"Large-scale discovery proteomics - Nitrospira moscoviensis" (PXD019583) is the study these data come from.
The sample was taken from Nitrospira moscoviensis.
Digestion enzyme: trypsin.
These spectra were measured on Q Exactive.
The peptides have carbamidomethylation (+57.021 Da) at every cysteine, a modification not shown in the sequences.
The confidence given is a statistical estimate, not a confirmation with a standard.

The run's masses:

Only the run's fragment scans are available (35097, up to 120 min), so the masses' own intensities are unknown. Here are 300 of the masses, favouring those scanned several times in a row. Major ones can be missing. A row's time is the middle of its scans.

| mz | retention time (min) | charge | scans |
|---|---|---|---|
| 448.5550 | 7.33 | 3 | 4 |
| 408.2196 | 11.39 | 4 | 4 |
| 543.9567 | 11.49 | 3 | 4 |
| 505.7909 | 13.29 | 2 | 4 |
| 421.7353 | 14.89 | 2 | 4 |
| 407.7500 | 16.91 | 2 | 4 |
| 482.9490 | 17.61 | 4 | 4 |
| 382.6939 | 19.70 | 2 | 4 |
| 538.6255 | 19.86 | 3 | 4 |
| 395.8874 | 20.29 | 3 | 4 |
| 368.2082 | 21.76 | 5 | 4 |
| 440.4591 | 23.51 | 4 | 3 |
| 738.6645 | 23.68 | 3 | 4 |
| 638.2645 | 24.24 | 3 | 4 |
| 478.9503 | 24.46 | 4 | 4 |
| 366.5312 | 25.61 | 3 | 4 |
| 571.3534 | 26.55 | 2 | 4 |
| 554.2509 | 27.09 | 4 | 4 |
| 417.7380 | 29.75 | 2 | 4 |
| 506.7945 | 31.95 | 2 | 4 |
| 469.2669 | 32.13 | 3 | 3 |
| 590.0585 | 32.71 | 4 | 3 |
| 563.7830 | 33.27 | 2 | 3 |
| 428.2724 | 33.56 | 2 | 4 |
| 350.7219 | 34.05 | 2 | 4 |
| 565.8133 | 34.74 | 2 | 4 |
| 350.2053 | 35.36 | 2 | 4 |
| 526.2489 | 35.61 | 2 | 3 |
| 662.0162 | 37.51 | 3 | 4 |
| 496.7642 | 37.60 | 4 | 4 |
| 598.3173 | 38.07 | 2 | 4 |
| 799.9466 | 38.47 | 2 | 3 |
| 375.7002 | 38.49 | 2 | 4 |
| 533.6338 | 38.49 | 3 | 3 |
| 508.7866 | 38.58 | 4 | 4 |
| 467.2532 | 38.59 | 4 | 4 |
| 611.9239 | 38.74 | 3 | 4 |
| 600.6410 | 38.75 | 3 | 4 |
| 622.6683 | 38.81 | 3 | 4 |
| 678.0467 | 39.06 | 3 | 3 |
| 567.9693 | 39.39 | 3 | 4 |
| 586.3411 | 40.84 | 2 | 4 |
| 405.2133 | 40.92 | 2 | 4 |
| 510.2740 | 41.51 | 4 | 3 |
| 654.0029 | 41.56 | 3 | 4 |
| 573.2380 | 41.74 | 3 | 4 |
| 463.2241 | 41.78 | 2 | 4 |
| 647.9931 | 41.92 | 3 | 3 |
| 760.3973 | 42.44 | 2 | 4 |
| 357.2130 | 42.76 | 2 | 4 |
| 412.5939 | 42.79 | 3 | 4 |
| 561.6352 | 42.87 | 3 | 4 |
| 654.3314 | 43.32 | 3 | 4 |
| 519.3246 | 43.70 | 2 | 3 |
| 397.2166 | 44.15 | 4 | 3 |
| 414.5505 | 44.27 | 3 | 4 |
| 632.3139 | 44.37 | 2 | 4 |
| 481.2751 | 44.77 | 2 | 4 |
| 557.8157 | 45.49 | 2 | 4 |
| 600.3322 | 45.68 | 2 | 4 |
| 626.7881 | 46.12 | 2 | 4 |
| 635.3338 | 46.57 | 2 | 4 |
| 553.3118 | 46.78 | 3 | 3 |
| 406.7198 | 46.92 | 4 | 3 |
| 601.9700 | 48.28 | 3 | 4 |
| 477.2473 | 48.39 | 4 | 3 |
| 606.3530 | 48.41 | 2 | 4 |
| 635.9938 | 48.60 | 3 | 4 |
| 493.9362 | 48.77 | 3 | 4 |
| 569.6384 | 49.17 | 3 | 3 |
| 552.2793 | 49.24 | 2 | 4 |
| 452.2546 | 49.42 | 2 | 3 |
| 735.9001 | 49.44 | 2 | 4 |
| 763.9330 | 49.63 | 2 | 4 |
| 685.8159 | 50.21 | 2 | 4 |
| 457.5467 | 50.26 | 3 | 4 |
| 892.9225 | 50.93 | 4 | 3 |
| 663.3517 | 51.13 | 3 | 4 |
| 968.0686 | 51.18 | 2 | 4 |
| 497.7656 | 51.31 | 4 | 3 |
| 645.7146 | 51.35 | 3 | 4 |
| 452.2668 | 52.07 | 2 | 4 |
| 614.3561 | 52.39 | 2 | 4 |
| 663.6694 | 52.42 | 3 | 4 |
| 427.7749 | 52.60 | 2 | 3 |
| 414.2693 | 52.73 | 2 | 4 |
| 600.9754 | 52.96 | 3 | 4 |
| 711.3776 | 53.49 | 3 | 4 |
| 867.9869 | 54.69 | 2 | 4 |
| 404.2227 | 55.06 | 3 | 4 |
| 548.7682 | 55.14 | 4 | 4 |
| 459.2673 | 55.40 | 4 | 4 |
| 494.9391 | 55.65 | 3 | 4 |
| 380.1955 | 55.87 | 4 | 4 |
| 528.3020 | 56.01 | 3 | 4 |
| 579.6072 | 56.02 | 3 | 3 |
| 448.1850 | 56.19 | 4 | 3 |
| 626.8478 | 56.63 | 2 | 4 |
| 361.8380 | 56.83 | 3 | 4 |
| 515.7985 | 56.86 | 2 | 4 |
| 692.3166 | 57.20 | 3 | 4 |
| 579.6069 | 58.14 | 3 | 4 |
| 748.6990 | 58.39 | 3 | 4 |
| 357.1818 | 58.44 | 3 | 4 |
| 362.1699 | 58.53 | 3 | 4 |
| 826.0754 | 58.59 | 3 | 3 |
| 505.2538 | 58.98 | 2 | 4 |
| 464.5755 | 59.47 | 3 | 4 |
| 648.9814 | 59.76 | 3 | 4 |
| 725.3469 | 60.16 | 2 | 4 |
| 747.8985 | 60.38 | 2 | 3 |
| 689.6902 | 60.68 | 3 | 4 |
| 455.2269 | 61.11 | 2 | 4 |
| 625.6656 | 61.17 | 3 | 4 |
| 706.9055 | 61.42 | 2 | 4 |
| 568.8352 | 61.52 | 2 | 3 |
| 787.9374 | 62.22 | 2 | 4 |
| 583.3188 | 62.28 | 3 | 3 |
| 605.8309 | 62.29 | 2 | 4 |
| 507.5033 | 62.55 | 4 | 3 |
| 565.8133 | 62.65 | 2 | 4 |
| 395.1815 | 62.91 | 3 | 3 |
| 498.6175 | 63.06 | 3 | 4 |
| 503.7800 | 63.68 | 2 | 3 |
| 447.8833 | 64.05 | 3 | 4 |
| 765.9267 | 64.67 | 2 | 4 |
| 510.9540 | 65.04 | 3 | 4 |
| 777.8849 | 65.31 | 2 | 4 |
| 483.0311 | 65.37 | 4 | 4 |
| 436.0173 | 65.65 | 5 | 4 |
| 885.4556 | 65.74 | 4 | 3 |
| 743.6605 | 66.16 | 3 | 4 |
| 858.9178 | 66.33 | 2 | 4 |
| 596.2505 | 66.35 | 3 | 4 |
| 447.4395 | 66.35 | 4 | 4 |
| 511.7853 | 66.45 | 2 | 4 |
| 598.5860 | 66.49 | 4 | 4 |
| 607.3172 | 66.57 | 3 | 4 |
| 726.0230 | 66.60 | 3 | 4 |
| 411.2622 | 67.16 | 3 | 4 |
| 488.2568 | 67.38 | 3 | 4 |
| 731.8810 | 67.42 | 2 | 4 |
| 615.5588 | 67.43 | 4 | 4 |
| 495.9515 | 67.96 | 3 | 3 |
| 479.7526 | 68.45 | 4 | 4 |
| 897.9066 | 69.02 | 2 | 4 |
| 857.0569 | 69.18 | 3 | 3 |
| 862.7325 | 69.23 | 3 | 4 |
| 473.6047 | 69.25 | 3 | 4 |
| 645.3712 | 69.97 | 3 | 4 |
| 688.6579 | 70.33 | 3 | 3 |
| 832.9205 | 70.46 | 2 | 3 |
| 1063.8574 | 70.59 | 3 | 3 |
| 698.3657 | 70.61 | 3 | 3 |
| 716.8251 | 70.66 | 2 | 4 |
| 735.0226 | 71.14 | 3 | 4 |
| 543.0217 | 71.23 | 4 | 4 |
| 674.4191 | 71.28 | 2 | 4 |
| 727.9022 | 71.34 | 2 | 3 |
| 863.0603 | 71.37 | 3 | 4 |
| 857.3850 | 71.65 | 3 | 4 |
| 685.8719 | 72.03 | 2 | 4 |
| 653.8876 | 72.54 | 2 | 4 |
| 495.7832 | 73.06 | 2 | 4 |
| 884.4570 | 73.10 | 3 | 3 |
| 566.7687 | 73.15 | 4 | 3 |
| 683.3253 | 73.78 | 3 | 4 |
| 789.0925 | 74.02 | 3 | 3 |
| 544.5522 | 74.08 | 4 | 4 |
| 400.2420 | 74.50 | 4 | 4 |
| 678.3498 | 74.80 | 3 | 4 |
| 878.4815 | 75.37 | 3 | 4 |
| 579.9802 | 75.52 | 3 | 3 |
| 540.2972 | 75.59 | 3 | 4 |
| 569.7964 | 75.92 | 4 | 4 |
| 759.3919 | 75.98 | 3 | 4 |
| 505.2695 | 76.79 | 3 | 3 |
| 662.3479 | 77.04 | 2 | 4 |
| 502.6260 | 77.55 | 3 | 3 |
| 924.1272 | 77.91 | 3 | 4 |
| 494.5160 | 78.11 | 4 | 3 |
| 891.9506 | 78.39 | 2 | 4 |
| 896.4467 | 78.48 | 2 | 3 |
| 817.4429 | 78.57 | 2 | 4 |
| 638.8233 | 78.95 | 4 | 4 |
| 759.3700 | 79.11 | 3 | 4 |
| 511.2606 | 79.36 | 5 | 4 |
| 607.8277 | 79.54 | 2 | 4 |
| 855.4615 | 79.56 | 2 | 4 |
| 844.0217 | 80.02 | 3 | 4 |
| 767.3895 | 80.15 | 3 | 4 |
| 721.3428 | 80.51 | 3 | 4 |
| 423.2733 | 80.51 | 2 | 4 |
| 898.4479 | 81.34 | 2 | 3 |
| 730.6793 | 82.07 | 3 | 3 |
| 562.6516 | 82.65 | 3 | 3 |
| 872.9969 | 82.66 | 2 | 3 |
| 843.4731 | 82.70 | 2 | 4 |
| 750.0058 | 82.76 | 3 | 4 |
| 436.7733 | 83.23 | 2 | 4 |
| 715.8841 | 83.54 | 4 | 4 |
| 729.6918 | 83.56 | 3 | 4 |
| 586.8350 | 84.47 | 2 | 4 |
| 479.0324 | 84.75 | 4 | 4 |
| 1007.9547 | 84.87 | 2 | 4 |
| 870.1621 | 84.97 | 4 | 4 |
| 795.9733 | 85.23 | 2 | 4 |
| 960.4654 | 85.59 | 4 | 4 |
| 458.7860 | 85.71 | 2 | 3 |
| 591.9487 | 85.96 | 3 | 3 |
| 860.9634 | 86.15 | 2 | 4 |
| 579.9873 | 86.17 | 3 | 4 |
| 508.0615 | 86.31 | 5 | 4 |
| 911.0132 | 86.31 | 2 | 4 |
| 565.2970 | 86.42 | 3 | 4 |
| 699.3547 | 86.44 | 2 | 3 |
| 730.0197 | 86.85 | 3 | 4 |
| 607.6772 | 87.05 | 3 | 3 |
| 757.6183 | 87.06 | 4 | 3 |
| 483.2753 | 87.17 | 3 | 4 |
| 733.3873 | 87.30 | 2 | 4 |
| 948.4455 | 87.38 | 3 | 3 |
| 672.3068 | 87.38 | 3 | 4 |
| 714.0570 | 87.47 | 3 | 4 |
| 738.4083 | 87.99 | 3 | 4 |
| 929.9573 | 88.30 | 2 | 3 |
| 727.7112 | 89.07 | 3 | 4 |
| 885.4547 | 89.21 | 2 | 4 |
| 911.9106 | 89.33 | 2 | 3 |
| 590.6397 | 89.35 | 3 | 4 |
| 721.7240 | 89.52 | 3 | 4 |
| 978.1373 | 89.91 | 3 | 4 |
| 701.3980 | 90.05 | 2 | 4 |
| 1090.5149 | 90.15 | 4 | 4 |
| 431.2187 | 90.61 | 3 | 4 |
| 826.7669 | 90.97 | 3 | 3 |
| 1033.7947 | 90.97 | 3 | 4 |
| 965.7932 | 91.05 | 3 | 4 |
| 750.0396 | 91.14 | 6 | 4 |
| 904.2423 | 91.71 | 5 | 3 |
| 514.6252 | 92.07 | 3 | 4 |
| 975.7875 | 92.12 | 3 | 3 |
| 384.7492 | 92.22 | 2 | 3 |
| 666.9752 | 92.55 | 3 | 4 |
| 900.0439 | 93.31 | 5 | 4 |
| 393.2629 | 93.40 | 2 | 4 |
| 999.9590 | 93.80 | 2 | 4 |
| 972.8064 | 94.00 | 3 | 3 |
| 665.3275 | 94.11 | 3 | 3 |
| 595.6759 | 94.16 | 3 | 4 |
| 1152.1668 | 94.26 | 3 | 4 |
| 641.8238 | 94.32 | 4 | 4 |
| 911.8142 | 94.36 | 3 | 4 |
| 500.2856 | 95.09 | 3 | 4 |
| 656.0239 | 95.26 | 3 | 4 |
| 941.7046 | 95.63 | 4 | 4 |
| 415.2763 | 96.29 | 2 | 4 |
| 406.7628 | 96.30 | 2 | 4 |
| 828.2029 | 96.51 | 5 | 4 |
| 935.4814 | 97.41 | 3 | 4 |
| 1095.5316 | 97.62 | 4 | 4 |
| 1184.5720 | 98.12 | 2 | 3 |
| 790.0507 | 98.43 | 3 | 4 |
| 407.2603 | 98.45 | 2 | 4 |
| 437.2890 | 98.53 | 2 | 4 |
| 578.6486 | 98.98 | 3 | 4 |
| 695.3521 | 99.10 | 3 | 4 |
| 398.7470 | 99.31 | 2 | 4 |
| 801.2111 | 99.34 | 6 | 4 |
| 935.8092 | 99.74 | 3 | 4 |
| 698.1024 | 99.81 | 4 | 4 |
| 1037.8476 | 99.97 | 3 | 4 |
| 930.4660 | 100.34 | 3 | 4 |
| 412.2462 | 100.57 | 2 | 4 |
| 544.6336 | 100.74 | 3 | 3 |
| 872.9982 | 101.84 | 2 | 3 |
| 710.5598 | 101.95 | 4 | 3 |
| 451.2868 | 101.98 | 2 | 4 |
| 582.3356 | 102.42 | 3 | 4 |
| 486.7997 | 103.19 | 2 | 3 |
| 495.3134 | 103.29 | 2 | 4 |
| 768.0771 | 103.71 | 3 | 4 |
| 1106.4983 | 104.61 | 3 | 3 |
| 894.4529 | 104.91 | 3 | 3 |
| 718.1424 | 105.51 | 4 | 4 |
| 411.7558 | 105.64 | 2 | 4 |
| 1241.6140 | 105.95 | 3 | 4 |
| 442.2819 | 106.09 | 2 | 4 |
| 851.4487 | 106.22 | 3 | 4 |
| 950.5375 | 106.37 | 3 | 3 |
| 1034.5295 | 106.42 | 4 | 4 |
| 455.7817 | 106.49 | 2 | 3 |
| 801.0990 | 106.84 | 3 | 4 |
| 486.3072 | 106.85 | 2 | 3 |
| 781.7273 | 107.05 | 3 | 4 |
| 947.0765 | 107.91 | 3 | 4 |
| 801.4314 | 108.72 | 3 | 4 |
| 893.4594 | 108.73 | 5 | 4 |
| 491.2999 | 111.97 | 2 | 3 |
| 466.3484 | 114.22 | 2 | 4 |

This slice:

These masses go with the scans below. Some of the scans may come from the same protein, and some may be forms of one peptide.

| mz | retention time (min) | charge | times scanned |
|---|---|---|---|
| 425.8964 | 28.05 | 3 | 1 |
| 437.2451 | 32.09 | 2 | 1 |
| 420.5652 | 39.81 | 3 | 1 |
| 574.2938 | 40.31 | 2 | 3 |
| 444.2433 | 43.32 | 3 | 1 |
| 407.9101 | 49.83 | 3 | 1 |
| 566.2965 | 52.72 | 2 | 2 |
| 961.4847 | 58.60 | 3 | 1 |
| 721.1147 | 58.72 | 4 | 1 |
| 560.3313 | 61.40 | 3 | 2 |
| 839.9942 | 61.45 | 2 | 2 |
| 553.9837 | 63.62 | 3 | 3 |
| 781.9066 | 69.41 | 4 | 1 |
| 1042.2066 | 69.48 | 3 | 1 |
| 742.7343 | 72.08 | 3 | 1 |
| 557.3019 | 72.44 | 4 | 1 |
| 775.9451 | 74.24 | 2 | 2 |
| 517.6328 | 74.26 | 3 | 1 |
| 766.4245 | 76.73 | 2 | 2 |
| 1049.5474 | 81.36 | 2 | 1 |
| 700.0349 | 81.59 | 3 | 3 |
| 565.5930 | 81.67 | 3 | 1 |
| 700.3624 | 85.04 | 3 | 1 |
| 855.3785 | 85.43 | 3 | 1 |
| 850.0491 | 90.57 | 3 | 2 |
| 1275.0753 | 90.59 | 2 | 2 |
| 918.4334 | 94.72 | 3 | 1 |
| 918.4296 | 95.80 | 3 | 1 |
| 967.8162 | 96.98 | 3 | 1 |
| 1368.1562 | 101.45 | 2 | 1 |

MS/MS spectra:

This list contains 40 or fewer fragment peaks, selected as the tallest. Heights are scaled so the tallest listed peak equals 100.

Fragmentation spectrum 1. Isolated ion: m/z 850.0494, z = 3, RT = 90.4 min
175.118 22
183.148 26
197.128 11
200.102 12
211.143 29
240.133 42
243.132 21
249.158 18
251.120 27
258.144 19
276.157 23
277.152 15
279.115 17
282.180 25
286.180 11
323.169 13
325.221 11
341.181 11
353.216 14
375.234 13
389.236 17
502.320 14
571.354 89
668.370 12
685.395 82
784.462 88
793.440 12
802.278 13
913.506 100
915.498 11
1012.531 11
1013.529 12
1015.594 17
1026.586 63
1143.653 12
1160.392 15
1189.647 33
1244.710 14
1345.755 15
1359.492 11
Peak assignments:
175.12: y1
375.23: y3
571.35: y5
286.18: y5++
685.40: y6
784.46: y7
913.51: y8
1026.59: y9
1189.65: y10
279.12: b2
802.28: b6
1160.39: b9
1359.49: b11
668.37: y6-NH3
251.12: a2
197.13: internal PV
200.10: internal AQ
243.13: internal LE
249.16: internal YL-CO
277.15: internal YL
First choice: MFTCFDNEDAQYLEVNPVVTR
P(correct): 99%
Other possibilities: -

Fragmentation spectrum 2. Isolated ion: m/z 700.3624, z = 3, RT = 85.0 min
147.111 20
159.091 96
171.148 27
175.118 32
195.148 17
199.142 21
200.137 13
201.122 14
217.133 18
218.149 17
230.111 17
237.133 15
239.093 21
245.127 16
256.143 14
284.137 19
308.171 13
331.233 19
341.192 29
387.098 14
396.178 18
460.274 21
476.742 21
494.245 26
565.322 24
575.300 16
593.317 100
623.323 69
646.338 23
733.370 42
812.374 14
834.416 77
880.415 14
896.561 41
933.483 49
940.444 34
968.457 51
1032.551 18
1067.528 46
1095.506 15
Peak assignments:
147.11: y1
218.15: y2
331.23: y3
460.27: y4
575.30: y5
646.34: y6
733.37: y7
834.42: y8
933.48: y9
1032.55: y10
494.25: b4
593.32: b5
968.46: b8
1067.53: b9
200.14: y2-H2O
201.12: y2-NH3
565.32: a5
171.15: internal VV-CO
199.14: internal VV
237.13: internal HV
308.17: internal GIH
159.09: imm W
First choice: WGIHVPN[Deamidated]YVVVTSADELAK
P(correct): 95%
Other possibilities: -

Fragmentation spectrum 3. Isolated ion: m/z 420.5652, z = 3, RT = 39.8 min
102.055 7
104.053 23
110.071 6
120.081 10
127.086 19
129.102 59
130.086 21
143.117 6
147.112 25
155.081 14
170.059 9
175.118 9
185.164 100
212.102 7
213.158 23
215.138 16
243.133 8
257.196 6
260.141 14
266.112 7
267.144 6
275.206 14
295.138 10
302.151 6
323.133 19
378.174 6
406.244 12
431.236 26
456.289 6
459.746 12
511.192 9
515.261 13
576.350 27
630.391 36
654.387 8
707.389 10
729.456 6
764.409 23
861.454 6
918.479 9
Peak assignments:
147.11: y1
275.21: y2
406.24: y3
576.35: y5
707.39: y6
764.41: y7
861.45: y8
431.24: y8++
918.48: y9
459.75: y9++
213.16: b2
129.10: y1-H2O
130.09: y1-NH3
257.20: y2-H2O
515.26: y10-H2O++
185.16: a2
127.09: internal GP-CO
155.08: internal GP
212.10: internal GPG
215.14: internal LE-CO
243.13: internal LE
260.14: internal MK
302.15: internal MGL
102.06: imm E
104.05: imm M
First choice: VLEGPGMGLMKK
P(correct): 99%
Other possibilities: -

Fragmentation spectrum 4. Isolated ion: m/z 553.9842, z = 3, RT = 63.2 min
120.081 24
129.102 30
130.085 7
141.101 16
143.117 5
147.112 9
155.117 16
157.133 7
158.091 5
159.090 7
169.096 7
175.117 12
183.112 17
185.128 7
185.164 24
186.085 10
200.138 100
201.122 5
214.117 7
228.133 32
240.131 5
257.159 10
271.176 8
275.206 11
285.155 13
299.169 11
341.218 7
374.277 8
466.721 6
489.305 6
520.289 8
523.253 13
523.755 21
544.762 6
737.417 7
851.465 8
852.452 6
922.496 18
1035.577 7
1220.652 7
Peak assignments:
147.11: y1
275.21: y2
374.28: y3
489.31: y4
737.42: y6
851.47: y7
922.50: y8
1035.58: y9
1220.65: y12
228.13: b2
341.22: b3
129.10: y1-H2O
130.09: y1-NH3
200.14: a2
157.13: internal AI-CO
158.09: internal AN-CO
185.13: internal AI
186.09: internal AN
214.12: internal VGG
285.16: internal VGGA
299.17: internal IAN
120.08: imm F
First choice: NIIVGGAIANFTDVKK
P(correct): 99%
Other possibilities: -

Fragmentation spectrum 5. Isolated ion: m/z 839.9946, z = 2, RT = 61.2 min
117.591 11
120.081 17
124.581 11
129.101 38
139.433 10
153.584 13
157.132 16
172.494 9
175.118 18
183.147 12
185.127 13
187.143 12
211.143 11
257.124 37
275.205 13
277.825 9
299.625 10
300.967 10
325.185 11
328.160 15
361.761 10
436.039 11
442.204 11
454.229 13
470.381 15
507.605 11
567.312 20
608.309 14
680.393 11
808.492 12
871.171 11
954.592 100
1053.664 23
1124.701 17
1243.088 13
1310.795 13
Peak assignments:
275.21: y2
954.59: y8
1053.66: y9
1124.70: y10
185.13: b2
129.10: y1-H2O
608.31: b8-H2O
157.13: a2
257.12: internal AGQ
328.16: internal AGQA
454.23: internal PIEN
567.31: internal PIENL
680.39: internal PIENLL
First choice: ALGGAGQAVPIENLLKK
P(correct): 90%
Other possibilities: -

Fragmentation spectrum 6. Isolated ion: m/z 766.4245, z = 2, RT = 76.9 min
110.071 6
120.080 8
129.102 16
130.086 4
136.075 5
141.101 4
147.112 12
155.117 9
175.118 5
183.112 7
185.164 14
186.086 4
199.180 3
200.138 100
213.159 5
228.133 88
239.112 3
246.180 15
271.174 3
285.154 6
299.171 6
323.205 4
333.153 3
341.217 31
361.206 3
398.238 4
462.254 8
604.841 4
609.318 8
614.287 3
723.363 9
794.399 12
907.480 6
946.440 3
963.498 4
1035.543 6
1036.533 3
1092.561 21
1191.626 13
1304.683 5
Compared with scan 4, this peptide measures about 128.10 Da lighter. Recurring here: that scan's b2, b3 and y1. Moved by the same mass: scan 4's y3 to 246.18 (y2 here), y4 to 361.21 (y3 here), y6 to 609.32 (y5 here), y7 to 723.36 (y6 here), y8 to 794.40 (y7 here).
Peak assignments:
147.11: y1
246.18: y2
361.21: y3
462.25: y4
609.32: y5
723.36: y6
794.40: y7
907.48: y8
1035.54: y10
1092.56: y11
1191.63: y12
228.13: b2
341.22: b3
129.10: y1-H2O
130.09: y1-NH3
323.21: b3-H2O
200.14: a2
185.16: internal IV-CO
186.09: internal AN
213.16: internal IV
285.15: internal VGGA
299.17: internal IAN
333.15: internal ANF
120.08: imm F
First choice: NIIVGGAIANFTDVK
P(correct): 99%
Other possibilities: -

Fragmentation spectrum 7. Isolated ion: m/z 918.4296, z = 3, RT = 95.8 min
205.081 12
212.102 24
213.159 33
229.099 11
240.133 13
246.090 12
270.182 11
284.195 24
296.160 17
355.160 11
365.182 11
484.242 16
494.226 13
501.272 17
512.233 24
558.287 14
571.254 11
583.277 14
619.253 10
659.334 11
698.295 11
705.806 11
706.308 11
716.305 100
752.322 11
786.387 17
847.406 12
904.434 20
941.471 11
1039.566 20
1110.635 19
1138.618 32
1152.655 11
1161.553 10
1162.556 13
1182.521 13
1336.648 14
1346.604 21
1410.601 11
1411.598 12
Peak assignments:
558.29: y5
659.33: y6
847.41: y8
904.43: y9
1182.52: y11
1410.60: y13
705.81: y13++
270.18: b3
484.24: y4-NH3
1346.60: y13-CH4SO
706.31: y13++ isotope
1411.60: y13 isotope
First choice: VGLLDADLYGPN[Deamidated]IPMMM[Oxidation]GSTTGPEQK selected as M+1
P(correct): 80%
Other possibilities: something else, 20%

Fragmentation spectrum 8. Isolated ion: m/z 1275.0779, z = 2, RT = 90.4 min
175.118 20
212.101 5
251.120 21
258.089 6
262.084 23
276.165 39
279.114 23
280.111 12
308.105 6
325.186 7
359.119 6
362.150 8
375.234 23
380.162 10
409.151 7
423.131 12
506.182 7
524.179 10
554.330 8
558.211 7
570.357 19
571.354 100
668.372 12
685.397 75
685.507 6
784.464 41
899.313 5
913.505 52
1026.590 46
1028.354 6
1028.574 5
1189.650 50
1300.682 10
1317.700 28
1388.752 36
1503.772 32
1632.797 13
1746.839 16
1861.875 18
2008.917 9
Peak assignments:
175.12: y1
276.17: y2
375.23: y3
571.35: y5
685.40: y6
784.46: y7
913.51: y8
1026.59: y9
1189.65: y10
1317.70: y11
1388.75: y12
1503.77: y13
1861.88: y16
279.11: b2
380.16: b3
554.33: y5-NH3
668.37: y6-NH3
1300.68: y11-NH3
362.15: b3-H2O
251.12: a2
212.10: internal NP
262.08: internal TC
280.11: internal CF-CO
308.11: internal CF
359.12: internal DNE
409.15: internal FTC
423.13: internal CFD
506.18: internal FDNE
524.18: internal TCFD
First choice: MFTCFDNEDAQYLEVNPVVTR selected as M+1
P(correct): 99%
Other possibilities: -

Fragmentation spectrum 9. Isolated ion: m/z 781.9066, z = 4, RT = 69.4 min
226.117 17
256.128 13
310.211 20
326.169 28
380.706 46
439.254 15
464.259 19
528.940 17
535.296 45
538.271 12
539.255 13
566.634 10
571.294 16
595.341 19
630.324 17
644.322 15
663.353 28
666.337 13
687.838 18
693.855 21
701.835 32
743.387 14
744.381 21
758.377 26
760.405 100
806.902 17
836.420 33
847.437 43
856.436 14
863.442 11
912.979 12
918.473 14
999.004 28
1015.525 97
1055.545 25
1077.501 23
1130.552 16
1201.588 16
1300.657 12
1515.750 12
Peak assignments:
464.26: y4
535.30: y5
663.35: y6
760.41: y7
380.71: y7++
847.44: y8
918.47: y9
1015.53: y10
1130.55: y11
1201.59: y12
1300.66: y13
439.25: b4
1515.75: b15
758.38: b15++
806.90: b16++
538.27: b16+++
863.44: b17++
912.98: b18++
1055.55: b21++
743.39: y7-NH3
226.12: internal PQ
256.13: internal PAS
310.21: internal PIV
326.17: internal PID
595.34: internal PIVVAD
First choice: IPIDPAIRDGGDTGHPIVVADPASPQAAAFR
P(correct): 90%
Other possibilities: -

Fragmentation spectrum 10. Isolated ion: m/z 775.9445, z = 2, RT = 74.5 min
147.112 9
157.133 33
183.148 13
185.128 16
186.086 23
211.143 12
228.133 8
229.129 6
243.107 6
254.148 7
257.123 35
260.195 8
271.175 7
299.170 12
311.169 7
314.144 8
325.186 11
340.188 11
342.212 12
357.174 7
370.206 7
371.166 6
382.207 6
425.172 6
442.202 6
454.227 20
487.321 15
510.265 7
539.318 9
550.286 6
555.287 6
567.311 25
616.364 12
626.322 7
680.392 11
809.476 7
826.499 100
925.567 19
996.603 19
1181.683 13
Relative to scan 5, this peptide measures about 128.10 Da lighter. The peaks in common include scan 5's b2. Shifted by that mass: scan 5's y8 to 826.50 (y7 here), y9 to 925.57 (y8 here), y10 to 996.60 (y9 here).
Peak assignments:
147.11: y1
260.20: y2
487.32: y4
616.36: y5
826.50: y7
925.57: y8
996.60: y9
1181.68: y11
185.13: b2
299.17: b4
370.21: b5
555.29: b7
626.32: b8
809.48: y7-NH3
157.13: a2
271.18: a4
342.21: a5
183.15: internal PI-CO
186.09: internal GQ
211.14: internal PI
228.13: internal NL
243.11: internal GGAG
257.12: internal AGQ
314.14: internal GAGQ
340.19: internal PIE
357.17: internal IEN
454.23: internal PIEN
567.31: internal PIENL
680.39: internal PIENLL
First choice: ALGGAGQAVPIENLLK
P(correct): 99%
Other possibilities: -

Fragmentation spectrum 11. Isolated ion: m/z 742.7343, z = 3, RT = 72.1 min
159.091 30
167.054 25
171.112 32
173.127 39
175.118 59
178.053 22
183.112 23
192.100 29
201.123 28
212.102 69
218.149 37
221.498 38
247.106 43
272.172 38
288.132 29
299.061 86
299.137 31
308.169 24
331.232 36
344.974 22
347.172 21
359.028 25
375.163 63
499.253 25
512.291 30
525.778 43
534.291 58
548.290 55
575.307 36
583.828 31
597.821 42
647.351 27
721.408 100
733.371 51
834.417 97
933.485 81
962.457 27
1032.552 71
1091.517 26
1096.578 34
Compared with scan 2, this peptide measures about 127.12 Da heavier. Shared peaks include scan 2's y2, y3, y5, y7, y8, y9 and y10.
Peak assignments:
218.15: y2
331.23: y3
575.31: y5
733.37: y7
834.42: y8
933.49: y9
1032.55: y10
721.41: b6
548.29: b9++
597.82: b10++
647.35: b11++
201.12: y2-NH3
171.11: internal GI
212.10: internal PN
308.17: internal GIH
375.16: internal PNY
159.09: imm W
First choice: KWGIHVPNYVVVTSADELAK
P(correct): 90%
Other possibilities: -

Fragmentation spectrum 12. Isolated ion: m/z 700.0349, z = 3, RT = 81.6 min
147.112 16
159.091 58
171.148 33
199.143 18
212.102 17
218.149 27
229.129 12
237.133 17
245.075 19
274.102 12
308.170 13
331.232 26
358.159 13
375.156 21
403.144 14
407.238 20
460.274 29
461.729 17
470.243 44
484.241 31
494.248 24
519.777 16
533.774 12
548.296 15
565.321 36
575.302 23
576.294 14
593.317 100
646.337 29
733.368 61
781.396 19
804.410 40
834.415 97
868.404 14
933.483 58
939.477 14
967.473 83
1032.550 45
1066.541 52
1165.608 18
Compared with scan 2, the neutral mass is about 0.98 Da lighter. Recurring here: that scan's y3, y4, y5, y6, y7, y8, y9 and y10. Shifted by that mass: scan 2's b8 to 967.47, b9 to 1066.54.
Peak assignments:
147.11: y1
218.15: y2
331.23: y3
460.27: y4
575.30: y5
646.34: y6
733.37: y7
834.42: y8
933.48: y9
1032.55: y10
494.25: b4
593.32: b5
804.41: b7
967.47: b8
484.24: b8++
1066.54: b9
533.77: b9++
1165.61: b10
565.32: a5
939.48: a8
171.15: internal VV-CO
199.14: internal VV
212.10: internal PN
237.13: internal HV
245.08: internal DE
274.10: internal SAD
308.17: internal GIH
358.16: internal DEL
403.14: internal SADE
407.24: internal GIHV
159.09: imm W
First choice: WGIHVPNYVVVTSADELAK
P(correct): 99%
Other possibilities: -

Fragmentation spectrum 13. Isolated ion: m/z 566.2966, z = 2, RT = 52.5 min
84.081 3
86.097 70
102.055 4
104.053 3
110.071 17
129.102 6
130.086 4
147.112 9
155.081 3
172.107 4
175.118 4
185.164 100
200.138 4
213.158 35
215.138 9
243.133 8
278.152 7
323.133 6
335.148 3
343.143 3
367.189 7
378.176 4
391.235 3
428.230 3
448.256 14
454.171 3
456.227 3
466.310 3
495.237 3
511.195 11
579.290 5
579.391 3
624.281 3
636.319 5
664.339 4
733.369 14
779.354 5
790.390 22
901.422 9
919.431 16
Compared with scan 3, the neutral mass is about 128.10 Da lighter. Recurring here: scan 3's b2 and y1. Shifted by that mass: scan 3's y3 to 278.15 (y2 here), y5 to 448.26 (y4 here), y6 to 579.29 (y5 here), y7 to 636.32 (y6 here), y8 to 733.37 (y7 here).
Peak assignments:
147.11: y1
278.15: y2
391.24: y3
448.26: y4
579.29: y5
636.32: y6
733.37: y7
367.19: y7++
790.39: y8
919.43: y9
213.16: b2
129.10: y1-H2O
130.09: y1-NH3
901.42: y9-H2O
185.16: a2
155.08: internal GP
215.14: internal LE-CO
243.13: internal LE
343.14: internal GPGM
456.23: internal PGMGL
84.08: imm K-NH3
86.10: imm L/I
102.06: imm E
104.05: imm M
First choice: VLEGPGMGLMK
P(correct): 99%
Other possibilities: -

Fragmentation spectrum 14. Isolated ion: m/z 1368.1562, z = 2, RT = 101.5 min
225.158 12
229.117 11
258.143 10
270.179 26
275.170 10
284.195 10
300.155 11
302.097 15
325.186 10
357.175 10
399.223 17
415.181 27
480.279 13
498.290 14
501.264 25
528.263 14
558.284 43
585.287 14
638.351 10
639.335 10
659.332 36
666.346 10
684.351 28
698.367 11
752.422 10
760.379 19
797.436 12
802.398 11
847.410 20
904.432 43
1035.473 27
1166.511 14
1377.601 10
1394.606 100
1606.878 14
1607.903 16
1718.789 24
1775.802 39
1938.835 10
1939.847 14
Peak assignments:
275.17: y2
501.26: y4
558.28: y5
659.33: y6
760.38: y7
847.41: y8
904.43: y9
1035.47: y10
1166.51: y11
1394.61: y13
1718.79: y16
1775.80: y17
270.18: b3
498.29: b5
684.35: b7
797.44: b8
258.14: y2-NH3
480.28: b5-H2O
666.35: b7-H2O
229.12: internal LD
284.20: internal GLL
300.16: internal LDA
302.10: internal DAD
325.19: internal PNI
357.18: internal TTGP
399.22: internal GLLD
415.18: internal LDAD
First choice: VGLLDADLYGPNIPMMMGSTTGPEQK
P(correct): 99%
Other possibilities: -

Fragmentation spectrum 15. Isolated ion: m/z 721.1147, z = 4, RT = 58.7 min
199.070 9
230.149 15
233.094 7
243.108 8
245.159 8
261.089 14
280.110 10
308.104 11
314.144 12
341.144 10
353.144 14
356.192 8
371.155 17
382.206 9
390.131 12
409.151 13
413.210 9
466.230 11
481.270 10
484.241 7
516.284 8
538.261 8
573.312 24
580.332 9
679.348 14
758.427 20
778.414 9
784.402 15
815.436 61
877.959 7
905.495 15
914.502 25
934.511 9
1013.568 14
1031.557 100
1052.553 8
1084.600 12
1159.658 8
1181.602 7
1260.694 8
Peak assignments:
679.35: y5
778.41: y6
934.51: y8
1031.56: y9
516.28: y9++
1159.66: y10
580.33: y10++
1260.69: y11
784.40: y13++
1181.60: y21-H2O++
199.07: b2-H2O
371.16: b4-H2O
484.24: b5-H2O
341.14: internal PNE
409.15: internal CFT
First choice: ESATIKPNESASVCFTKPGVVNYNLR
P(correct): 90%
Other possibilities: -
Likely co-fragmented peptide: LGGQAVVPGVAGTWK, charge 2, m/z 720.40; its peaks: b4 356.19, y8 815.44, y9 914.50, y10 1013.57

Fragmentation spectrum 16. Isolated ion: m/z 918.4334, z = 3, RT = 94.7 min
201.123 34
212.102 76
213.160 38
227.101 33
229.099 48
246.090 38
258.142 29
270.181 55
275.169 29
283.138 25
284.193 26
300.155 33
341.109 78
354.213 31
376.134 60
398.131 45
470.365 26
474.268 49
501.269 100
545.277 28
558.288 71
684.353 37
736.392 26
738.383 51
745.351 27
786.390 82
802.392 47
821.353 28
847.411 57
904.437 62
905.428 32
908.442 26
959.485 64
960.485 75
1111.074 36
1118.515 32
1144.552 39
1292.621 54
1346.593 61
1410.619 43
Peak assignments:
275.17: y2
501.27: y4
558.29: y5
847.41: y8
904.44: y9
1410.62: y13
270.18: b3
684.35: b7
960.49: b9
258.14: y2-NH3
1118.52: y21-H2O++
300.16: internal LDA
376.13: internal PMM[Oxidation]
First choice: VGLLDADLYGPNIPMM[Oxidation]MGSTTGPEQK selected as M+2
P(correct): 30%
Other possibilities: VGLLDADLYGPNIPMMM[Oxidation]GSTTGPEQK selected as M+2, 25%; VGLLDADLYGPNIPM[Oxidation]MMGSTTGPEQK selected as M+2, 15%; VGLLDADLYGPN[Deamidated]IPM[Oxidation]MMGSTTGPEQK selected as M+1, 15%

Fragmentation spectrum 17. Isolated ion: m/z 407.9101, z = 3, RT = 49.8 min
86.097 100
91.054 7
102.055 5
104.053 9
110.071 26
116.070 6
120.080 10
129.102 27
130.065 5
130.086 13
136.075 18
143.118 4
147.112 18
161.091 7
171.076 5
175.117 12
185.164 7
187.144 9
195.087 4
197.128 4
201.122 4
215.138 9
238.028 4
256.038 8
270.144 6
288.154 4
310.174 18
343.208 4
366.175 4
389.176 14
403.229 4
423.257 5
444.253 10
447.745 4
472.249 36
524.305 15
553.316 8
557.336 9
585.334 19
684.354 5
Peak assignments:
147.11: y1
310.17: y2
423.26: y3
524.31: y4
343.21: b3
472.25: b4
585.33: b5
129.10: y1-H2O
130.09: y1-NH3
120.08: b2-NH3++
444.25: a4
557.34: a5
187.14: internal LT-CO
197.13: internal LT-H2O
215.14: internal LT
86.10: imm L/I
102.06: imm E
136.08: imm Y
First choice: RVSELLTLYK
P(correct): 99%
Other possibilities: -

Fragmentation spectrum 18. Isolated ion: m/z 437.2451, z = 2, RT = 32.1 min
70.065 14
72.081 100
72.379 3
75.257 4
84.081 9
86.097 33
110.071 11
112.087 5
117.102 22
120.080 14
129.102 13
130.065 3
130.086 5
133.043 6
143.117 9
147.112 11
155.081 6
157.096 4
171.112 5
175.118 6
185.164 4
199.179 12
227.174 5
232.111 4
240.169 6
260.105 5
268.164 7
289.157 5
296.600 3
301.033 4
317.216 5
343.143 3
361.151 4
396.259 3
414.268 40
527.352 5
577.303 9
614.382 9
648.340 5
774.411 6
Peak assignments:
147.11: y1
317.22: y3
414.27: y4
527.35: y5
614.38: y6
774.41: y7
260.11: b2
129.10: y1-H2O
130.09: y1-NH3
396.26: y4-H2O
232.11: a2
143.12: internal GI-CO
155.08: internal PG
171.11: internal GI
268.16: internal LPG
343.14: internal CSL-H2O
361.15: internal CSL
70.07: imm P
72.08: imm V
84.08: imm K-NH3
86.10: imm L/I
133.04: imm C(cam)
First choice: VCSLPGIK
P(correct): 99%
Other possibilities: -

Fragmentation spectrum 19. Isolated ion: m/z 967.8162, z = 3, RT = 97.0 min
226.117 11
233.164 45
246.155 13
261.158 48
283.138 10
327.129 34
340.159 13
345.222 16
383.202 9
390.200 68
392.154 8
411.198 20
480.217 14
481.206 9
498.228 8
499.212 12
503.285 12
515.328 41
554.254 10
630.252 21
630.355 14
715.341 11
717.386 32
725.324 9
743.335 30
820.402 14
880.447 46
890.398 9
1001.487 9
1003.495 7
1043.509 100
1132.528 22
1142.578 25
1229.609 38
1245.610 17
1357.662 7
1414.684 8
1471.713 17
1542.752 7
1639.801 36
Peak assignments:
246.16: y2
345.22: y3
515.33: y5
630.36: y6
717.39: y7
880.45: y8
1043.51: y9
1142.58: y10
1229.61: y11
1357.66: y13
1414.68: y14
1471.71: y15
1542.75: y16
1639.80: y17
820.40: y17++
261.16: b2
390.20: b3
503.29: b4
1001.49: b10
233.16: a2
226.12: internal PAG
283.14: internal PAGG
327.13: internal PGGD
340.16: internal PAGGG
411.20: internal PAGGGA
499.21: internal PGGDTA
First choice: FIEIPGGDTAM[Oxidation]LPAGGGASVYYSDAVVAR selected as M+1
P(correct): 90%
Other possibilities: -

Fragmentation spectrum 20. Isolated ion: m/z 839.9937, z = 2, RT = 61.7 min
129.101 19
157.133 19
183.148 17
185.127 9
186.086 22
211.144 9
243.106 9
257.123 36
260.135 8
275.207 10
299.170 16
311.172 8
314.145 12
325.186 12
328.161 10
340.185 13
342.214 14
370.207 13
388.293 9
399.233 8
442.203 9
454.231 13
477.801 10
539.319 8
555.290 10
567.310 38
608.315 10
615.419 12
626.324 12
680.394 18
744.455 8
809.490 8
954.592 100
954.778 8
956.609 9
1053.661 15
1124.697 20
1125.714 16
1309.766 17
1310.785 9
The same precursor as scan 5 and at about the same time. Shared peaks include scan 5's b2, y2, y8, y9 and y10.
Peak assignments:
275.21: y2
388.29: y3
615.42: y5
744.46: y6
954.59: y8
477.80: y8++
1053.66: y9
1124.70: y10
1309.77: y12
185.13: b2
299.17: b4
370.21: b5
555.29: b7
626.32: b8
129.10: y1-H2O
608.32: b8-H2O
157.13: a2
342.21: a5
183.15: internal PI-CO
186.09: internal GQ
211.14: internal PI
243.11: internal GGAG
257.12: internal AGQ
314.15: internal GAGQ
328.16: internal AGQA
340.19: internal PIE
454.23: internal PIEN
567.31: internal PIENL
680.39: internal PIENLL
First choice: ALGGAGQAVPIENLLKK
P(correct): 99%
Other possibilities: -

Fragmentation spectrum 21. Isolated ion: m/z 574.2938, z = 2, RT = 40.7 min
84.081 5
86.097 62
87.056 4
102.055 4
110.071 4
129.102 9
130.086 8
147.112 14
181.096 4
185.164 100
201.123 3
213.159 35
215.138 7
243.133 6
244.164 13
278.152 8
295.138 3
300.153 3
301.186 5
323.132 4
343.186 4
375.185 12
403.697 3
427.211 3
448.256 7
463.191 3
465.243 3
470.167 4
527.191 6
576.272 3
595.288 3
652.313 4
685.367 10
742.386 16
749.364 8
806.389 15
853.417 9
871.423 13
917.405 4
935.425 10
Against scan 13, this peptide measures about 15.99 Da heavier. Shared peaks include scan 13's b2, y1, y2 and y4. Shifted by that mass, divided by the ion's charge: that scan's y5 to 595.29, y6 to 652.31, y7 to 749.36, y7++ to 375.19, y8 to 806.39.
Peak assignments:
147.11: y1
278.15: y2
448.26: y4
595.29: y5
652.31: y6
749.36: y7
375.19: y7++
806.39: y8
403.70: y8++
935.43: y9
213.16: b2
129.10: y1-H2O
130.09: y1-NH3
685.37: y7-CH4SO
343.19: y7-CH4SO++
742.39: y8-CH4SO
871.42: y9-CH4SO
185.16: a2
215.14: internal LE-CO
243.13: internal LE
300.15: internal LEG
84.08: imm K-NH3
86.10: imm L/I
102.06: imm E
First choice: VLEGPGM[Oxidation]GLMK
P(correct): 99%
Other possibilities: -

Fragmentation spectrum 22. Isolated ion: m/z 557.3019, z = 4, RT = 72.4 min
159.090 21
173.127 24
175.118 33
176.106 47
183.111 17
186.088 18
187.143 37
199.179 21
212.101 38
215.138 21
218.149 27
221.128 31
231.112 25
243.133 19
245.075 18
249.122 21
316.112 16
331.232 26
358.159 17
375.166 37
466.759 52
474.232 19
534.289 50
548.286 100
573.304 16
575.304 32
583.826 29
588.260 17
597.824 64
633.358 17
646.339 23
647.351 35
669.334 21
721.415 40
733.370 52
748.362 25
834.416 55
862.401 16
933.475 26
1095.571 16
The same neutral mass as scan 11, at another charge and at about the same time. Shared peaks include that scan's b10++, b11++, y2, y3, y5, y7, y8 and y9.
Peak assignments:
218.15: y2
331.23: y3
575.30: y5
646.34: y6
733.37: y7
834.42: y8
933.48: y9
721.42: b6
466.76: b8++
1095.57: b9
548.29: b9++
597.82: b10++
647.35: b11++
212.10: internal PN
215.14: internal EL-CO
243.13: internal EL
245.08: internal DE
316.11: internal ADE
358.16: internal DEL
375.17: internal PNY
474.23: internal VPNY
573.30: internal PNYVV
159.09: imm W
First choice: KWGIHVPNYVVVTSADELAK
P(correct): 99%
Other possibilities: -

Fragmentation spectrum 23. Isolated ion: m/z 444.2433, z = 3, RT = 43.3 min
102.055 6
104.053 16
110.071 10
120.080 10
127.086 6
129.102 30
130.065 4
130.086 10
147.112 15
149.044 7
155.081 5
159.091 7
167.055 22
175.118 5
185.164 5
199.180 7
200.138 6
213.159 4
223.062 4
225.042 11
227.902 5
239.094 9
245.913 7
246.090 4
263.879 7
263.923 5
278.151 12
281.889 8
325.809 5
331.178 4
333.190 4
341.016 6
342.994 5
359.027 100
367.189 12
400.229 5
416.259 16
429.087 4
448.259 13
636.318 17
Against scan 13, the neutral mass is about 199.13 Da heavier. The peaks in common include that scan's y1, y2, y4, y6 and y7++.
Peak assignments:
147.11: y1
278.15: y2
448.26: y4
636.32: y6
367.19: y7++
200.14: b2
129.10: y1-H2O
130.09: y1-NH3
246.09: internal GMG
102.06: imm E
104.05: imm M
First choice: AKVLEGPGMGLMK
P(correct): 99%
Other possibilities: -

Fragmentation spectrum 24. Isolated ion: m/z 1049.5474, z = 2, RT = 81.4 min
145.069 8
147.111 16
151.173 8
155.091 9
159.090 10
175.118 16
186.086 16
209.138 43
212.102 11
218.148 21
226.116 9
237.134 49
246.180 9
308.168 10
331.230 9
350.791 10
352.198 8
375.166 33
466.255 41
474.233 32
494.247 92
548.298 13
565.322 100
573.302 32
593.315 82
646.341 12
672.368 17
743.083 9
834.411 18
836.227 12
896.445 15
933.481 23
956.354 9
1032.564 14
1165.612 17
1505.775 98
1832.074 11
Same neutral mass as scan 12, at another charge and at about the same time. Shared peaks include scan 12's b5, b10, y1, y2, y3, y6, y8 and y9.
Peak assignments:
147.11: y1
218.15: y2
331.23: y3
646.34: y6
834.41: y8
933.48: y9
1505.78: y14
494.25: b4
593.32: b5
1165.61: b10
466.26: a4
565.32: a5
209.14: internal HV-CO
212.10: internal PN
237.13: internal HV
308.17: internal GIH
375.17: internal PNY
474.23: internal VPNY
573.30: internal PNYVV
672.37: internal PNYVVV
159.09: imm W
First choice: WGIHVPNYVVVTSADELAK
P(correct): 99%
Other possibilities: -

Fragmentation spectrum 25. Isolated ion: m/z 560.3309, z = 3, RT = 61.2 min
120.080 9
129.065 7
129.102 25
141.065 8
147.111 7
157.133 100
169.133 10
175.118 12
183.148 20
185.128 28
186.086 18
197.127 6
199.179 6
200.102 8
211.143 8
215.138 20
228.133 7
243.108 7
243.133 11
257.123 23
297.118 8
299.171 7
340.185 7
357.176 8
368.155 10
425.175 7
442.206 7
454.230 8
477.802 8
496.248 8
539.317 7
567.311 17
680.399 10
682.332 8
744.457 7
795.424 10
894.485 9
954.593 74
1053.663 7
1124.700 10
The same neutral mass as scan 20, in a different charge state and at about the same time. The peaks in common include that scan's b2, b4, y6, y8, y8++, y9 and y10.
Peak assignments:
147.11: y1
744.46: y6
954.59: y8
477.80: y8++
1053.66: y9
1124.70: y10
185.13: b2
299.17: b4
129.10: y1-H2O
157.13: a2
129.07: internal GA
169.13: internal VP-CO
183.15: internal PI-CO
186.09: internal GQ
197.13: internal VP
200.10: internal QA
211.14: internal PI
215.14: internal IE-CO
228.13: internal NL
243.11: internal GGAG
243.13: internal IE
257.12: internal AGQ
340.19: internal PIE
357.18: internal IEN
454.23: internal PIEN
567.31: internal PIENL
680.40: internal PIENLL
First choice: ALGGAGQAVPIENLLKK
P(correct): 90%
Other possibilities: -

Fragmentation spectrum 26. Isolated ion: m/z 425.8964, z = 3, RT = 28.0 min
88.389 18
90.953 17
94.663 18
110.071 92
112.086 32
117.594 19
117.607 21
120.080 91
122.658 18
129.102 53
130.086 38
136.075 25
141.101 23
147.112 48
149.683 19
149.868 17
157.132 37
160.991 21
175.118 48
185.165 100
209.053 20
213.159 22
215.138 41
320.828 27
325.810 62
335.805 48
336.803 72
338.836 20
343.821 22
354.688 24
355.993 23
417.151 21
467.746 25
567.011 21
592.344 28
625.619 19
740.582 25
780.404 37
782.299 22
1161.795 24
Against scan 3, the neutral mass is about 15.99 Da heavier. Shared peaks include scan 3's b2 and y1. Moved by the same mass, divided by the ion's charge: scan 3's y5 to 592.34, y7 to 780.40, y9++ to 467.75.
Peak assignments:
147.11: y1
592.34: y5
780.40: y7
467.75: y9++
213.16: b2
129.10: y1-H2O
130.09: y1-NH3
185.17: a2
First choice: VLEGPGMGLM[Oxidation]KK
P(correct): 85%
Other possibilities: something else, 15%

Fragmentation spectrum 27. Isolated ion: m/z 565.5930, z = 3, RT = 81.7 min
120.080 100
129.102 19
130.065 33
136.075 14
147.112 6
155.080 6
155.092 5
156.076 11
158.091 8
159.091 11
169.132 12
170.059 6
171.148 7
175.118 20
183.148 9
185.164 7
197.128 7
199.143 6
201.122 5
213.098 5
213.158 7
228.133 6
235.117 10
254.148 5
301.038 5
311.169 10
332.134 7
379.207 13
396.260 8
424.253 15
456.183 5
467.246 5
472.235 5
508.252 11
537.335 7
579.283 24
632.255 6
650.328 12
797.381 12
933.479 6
Peak assignments:
175.12: y1
379.21: y3
508.25: y4
579.28: y5
650.33: y6
797.38: y7
235.12: b2
158.09: y1-NH3
332.13: b3-H2O
632.26: b5-H2O
120.08: imm F
159.09: imm W
First choice: HPDWNFTFAAEFGR
P(correct): 99%
Other possibilities: -

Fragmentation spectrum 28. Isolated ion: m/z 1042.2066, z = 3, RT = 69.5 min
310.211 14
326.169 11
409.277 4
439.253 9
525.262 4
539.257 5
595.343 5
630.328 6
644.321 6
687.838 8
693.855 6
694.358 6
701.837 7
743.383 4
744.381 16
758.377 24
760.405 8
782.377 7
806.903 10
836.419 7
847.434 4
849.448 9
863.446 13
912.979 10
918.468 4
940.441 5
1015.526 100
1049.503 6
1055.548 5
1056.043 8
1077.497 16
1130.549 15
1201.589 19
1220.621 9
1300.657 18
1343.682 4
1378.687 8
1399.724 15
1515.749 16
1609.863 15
The same neutral mass as scan 9, at another charge and at about the same time. The peaks in common include that scan's b21++, y7, y8, y9, y10, y11, y12 and y13.
Peak assignments:
760.41: y7
847.43: y8
918.47: y9
1015.53: y10
1130.55: y11
1201.59: y12
1300.66: y13
1399.72: y14
1609.86: y16
1343.68: y27++
439.25: b4
1220.62: b12
1378.69: b14
1515.75: b15
758.38: b15++
806.90: b16++
863.45: b17++
912.98: b18++
1055.55: b21++
743.38: y7-NH3
310.21: internal PIV
326.17: internal PID
409.28: internal PIVV
595.34: internal PIVVAD
1056.04: b21++ isotope
First choice: IPIDPAIRDGGDTGHPIVVADPASPQAAAFR
P(correct): 90%
Other possibilities: -

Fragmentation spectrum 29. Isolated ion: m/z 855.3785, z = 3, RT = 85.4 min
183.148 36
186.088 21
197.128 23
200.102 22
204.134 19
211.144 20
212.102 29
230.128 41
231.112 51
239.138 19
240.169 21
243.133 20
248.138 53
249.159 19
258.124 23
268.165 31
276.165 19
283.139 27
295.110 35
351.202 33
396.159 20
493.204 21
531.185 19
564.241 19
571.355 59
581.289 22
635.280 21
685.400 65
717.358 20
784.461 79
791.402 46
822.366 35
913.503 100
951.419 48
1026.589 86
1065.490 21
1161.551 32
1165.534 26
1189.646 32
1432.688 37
Compared with scan 1, this peptide measures about 15.99 Da heavier. Recurring here: scan 1's y5, y6, y7, y8, y9 and y10. Shifted by that mass: that scan's b2 to 295.11.
Peak assignments:
276.17: y2
571.36: y5
685.40: y6
784.46: y7
913.50: y8
1026.59: y9
1189.65: y10
295.11: b2
396.16: b3
231.11: b2-CH4SO
First choice: M[Oxidation]FTCFDNEDAQYLEVNPVVTR
P(correct): 90%
Other possibilities: -

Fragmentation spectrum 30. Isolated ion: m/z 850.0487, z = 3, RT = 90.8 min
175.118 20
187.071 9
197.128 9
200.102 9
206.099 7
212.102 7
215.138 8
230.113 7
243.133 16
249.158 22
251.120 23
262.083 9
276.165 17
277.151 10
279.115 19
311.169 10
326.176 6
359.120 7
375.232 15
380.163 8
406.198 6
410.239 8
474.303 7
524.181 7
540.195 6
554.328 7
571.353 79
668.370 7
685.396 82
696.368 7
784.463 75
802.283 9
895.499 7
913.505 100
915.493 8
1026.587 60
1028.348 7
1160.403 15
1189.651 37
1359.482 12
The same precursor as scan 1 and at about the same time. Recurring here: scan 1's y1, y3, y5, y6, y7, y8, y9 and y10.
Peak assignments:
175.12: y1
276.17: y2
375.23: y3
474.30: y4
571.35: y5
685.40: y6
784.46: y7
913.51: y8
1026.59: y9
1189.65: y10
279.12: b2
380.16: b3
540.20: b4
802.28: b6
1160.40: b9
1359.48: b11
554.33: y5-NH3
668.37: y6-NH3
895.50: y8-H2O
1028.35: b8-NH3
251.12: a2
187.07: internal DA
197.13: internal PV
200.10: internal AQ
212.10: internal NP
215.14: internal LE-CO
243.13: internal LE
249.16: internal YL-CO
262.08: internal TC
277.15: internal YL
311.17: internal VNP
359.12: internal DNE
406.20: internal YLE
410.24: internal VNPV
524.18: internal TCFD
First choice: MFTCFDNEDAQYLEVNPVVTR
P(correct): 99%
Other possibilities: -

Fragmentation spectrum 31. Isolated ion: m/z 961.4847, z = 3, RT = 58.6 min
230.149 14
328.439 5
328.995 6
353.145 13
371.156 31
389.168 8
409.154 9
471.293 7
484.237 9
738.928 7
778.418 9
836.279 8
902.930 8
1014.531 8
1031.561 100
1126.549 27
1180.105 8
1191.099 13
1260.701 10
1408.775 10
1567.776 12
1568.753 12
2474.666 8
Peak assignments:
778.42: y6
1031.56: y9
1260.70: y11
1567.78: y13
1126.55: y20++
389.17: b4
1014.53: y9-NH3
371.16: b4-H2O
484.24: b5-H2O
230.15: internal TK
409.15: internal CFT
First choice: ESATIKPNESASVCFTKPGVVNYNLR selected as M+1
P(correct): 60%
Other possibilities: something else, 40%

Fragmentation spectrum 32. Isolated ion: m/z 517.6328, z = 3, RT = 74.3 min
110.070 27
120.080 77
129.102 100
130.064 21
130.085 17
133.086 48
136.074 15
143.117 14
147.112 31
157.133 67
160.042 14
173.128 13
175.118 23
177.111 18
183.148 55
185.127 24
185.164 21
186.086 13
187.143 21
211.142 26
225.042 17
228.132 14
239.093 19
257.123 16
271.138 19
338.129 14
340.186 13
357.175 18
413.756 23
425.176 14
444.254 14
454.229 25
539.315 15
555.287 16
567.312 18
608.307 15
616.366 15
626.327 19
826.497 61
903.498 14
Same neutral mass as scan 10, at another charge and at about the same time. The peaks in common include that scan's b2, b7, b8, y1, y5 and y7.
Peak assignments:
147.11: y1
187.14: y3++
616.37: y5
826.50: y7
413.76: y7++
185.13: b2
555.29: b7
626.33: b8
129.10: y1-H2O
130.09: y1-NH3
608.31: b8-H2O
157.13: a2
186.09: internal GGA
228.13: internal LGG
257.12: internal AGQ
340.19: internal PIE
357.18: internal IEN
454.23: internal PIEN
567.31: internal PIENL
First choice: ALGGAGQAVPIENLLK
P(correct): 90%
Other possibilities: -

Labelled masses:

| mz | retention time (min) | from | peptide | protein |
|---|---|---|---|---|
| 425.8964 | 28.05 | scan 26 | VLEGPGMGLM[Oxidation]KK | aclB |
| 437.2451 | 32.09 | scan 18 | VCSLPGIK | aclB |
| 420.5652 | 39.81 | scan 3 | VLEGPGMGLMKK | aclB |
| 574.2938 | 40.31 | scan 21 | VLEGPGM[Oxidation]GLMK | aclB |
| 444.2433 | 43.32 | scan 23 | AKVLEGPGMGLMK | aclB |
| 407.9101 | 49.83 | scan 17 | RVSELLTLYK | exbB |
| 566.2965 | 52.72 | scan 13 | VLEGPGMGLMK | aclB |
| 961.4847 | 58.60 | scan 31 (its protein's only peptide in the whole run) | ESATIKPNESASVCFTKPGVVNYNLR selected as M+1 (uncertain) | EfeO-type cupredoxin-like domain-containing protein (A0A0K2GH47), if the peptide is right (rests on one peptide) |
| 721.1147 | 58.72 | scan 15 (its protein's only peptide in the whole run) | ESATIKPNESASVCFTKPGVVNYNLR | EfeO-type cupredoxin-like domain-containing protein (A0A0K2GH47) (rests on one peptide) |
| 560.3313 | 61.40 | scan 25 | ALGGAGQAVPIENLLKK | mrp |
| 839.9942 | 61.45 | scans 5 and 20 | ALGGAGQAVPIENLLKK | mrp |
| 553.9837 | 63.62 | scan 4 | NIIVGGAIANFTDVKK | aclB |
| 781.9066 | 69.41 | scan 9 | IPIDPAIRDGGDTGHPIVVADPASPQAAAFR | mrp |
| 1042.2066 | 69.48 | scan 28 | IPIDPAIRDGGDTGHPIVVADPASPQAAAFR | mrp |
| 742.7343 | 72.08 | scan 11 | KWGIHVPNYVVVTSADELAK | aclB |
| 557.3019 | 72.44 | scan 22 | KWGIHVPNYVVVTSADELAK | aclB |
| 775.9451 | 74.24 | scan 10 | ALGGAGQAVPIENLLK | mrp |
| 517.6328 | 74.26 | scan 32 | ALGGAGQAVPIENLLK | mrp |
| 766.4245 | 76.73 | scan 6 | NIIVGGAIANFTDVK | aclB |
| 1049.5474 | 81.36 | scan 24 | WGIHVPNYVVVTSADELAK | aclB |
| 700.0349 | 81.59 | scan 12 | WGIHVPNYVVVTSADELAK | aclB |
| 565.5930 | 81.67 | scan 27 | HPDWNFTFAAEFGR | aclB |
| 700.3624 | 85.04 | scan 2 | WGIHVPN[Deamidated]YVVVTSADELAK | aclB |
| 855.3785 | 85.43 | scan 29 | M[Oxidation]FTCFDNEDAQYLEVNPVVTR | aclB |
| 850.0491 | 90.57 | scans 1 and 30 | MFTCFDNEDAQYLEVNPVVTR | aclB |
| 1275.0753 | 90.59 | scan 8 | MFTCFDNEDAQYLEVNPVVTR selected as M+1 | aclB |
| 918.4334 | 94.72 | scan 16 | VGLLDADLYGPNIPMM[Oxidation]MGSTTGPEQK selected as M+2 (modification uncertain) | mrp |
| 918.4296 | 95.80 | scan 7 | VGLLDADLYGPN[Deamidated]IPMMM[Oxidation]GSTTGPEQK selected as M+1 (uncertain) | mrp, if the peptide is right |
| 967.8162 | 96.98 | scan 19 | FIEIPGGDTAM[Oxidation]LPAGGGASVYYSDAVVAR selected as M+1 | aclB |
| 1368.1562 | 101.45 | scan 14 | VGLLDADLYGPNIPMMMGSTTGPEQK | mrp |

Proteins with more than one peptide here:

- Scans 1, 2, 3, 4, 6, 8, 11, 12, 13, 18, 19, 21, 22, 23, 24, 26, 27, 29 and 30: 11 peptides of ATP-citrate lyase, beta subunit (aclB, A0A0K2G827). These scans cover residues 2-34, 175-195, 218-231, 253-281 and 307-330 of its 398 residues.
- Scans 5, 9, 10, 14, 16, 20, 25, 28 and 32: 4 peptides of Iron-sulfur cluster carrier protein (mrp, A0A0K2GD16). These scans cover residues 55-80, 227-257 and 266-282 of its 290 residues. Scan 7 may belong here too.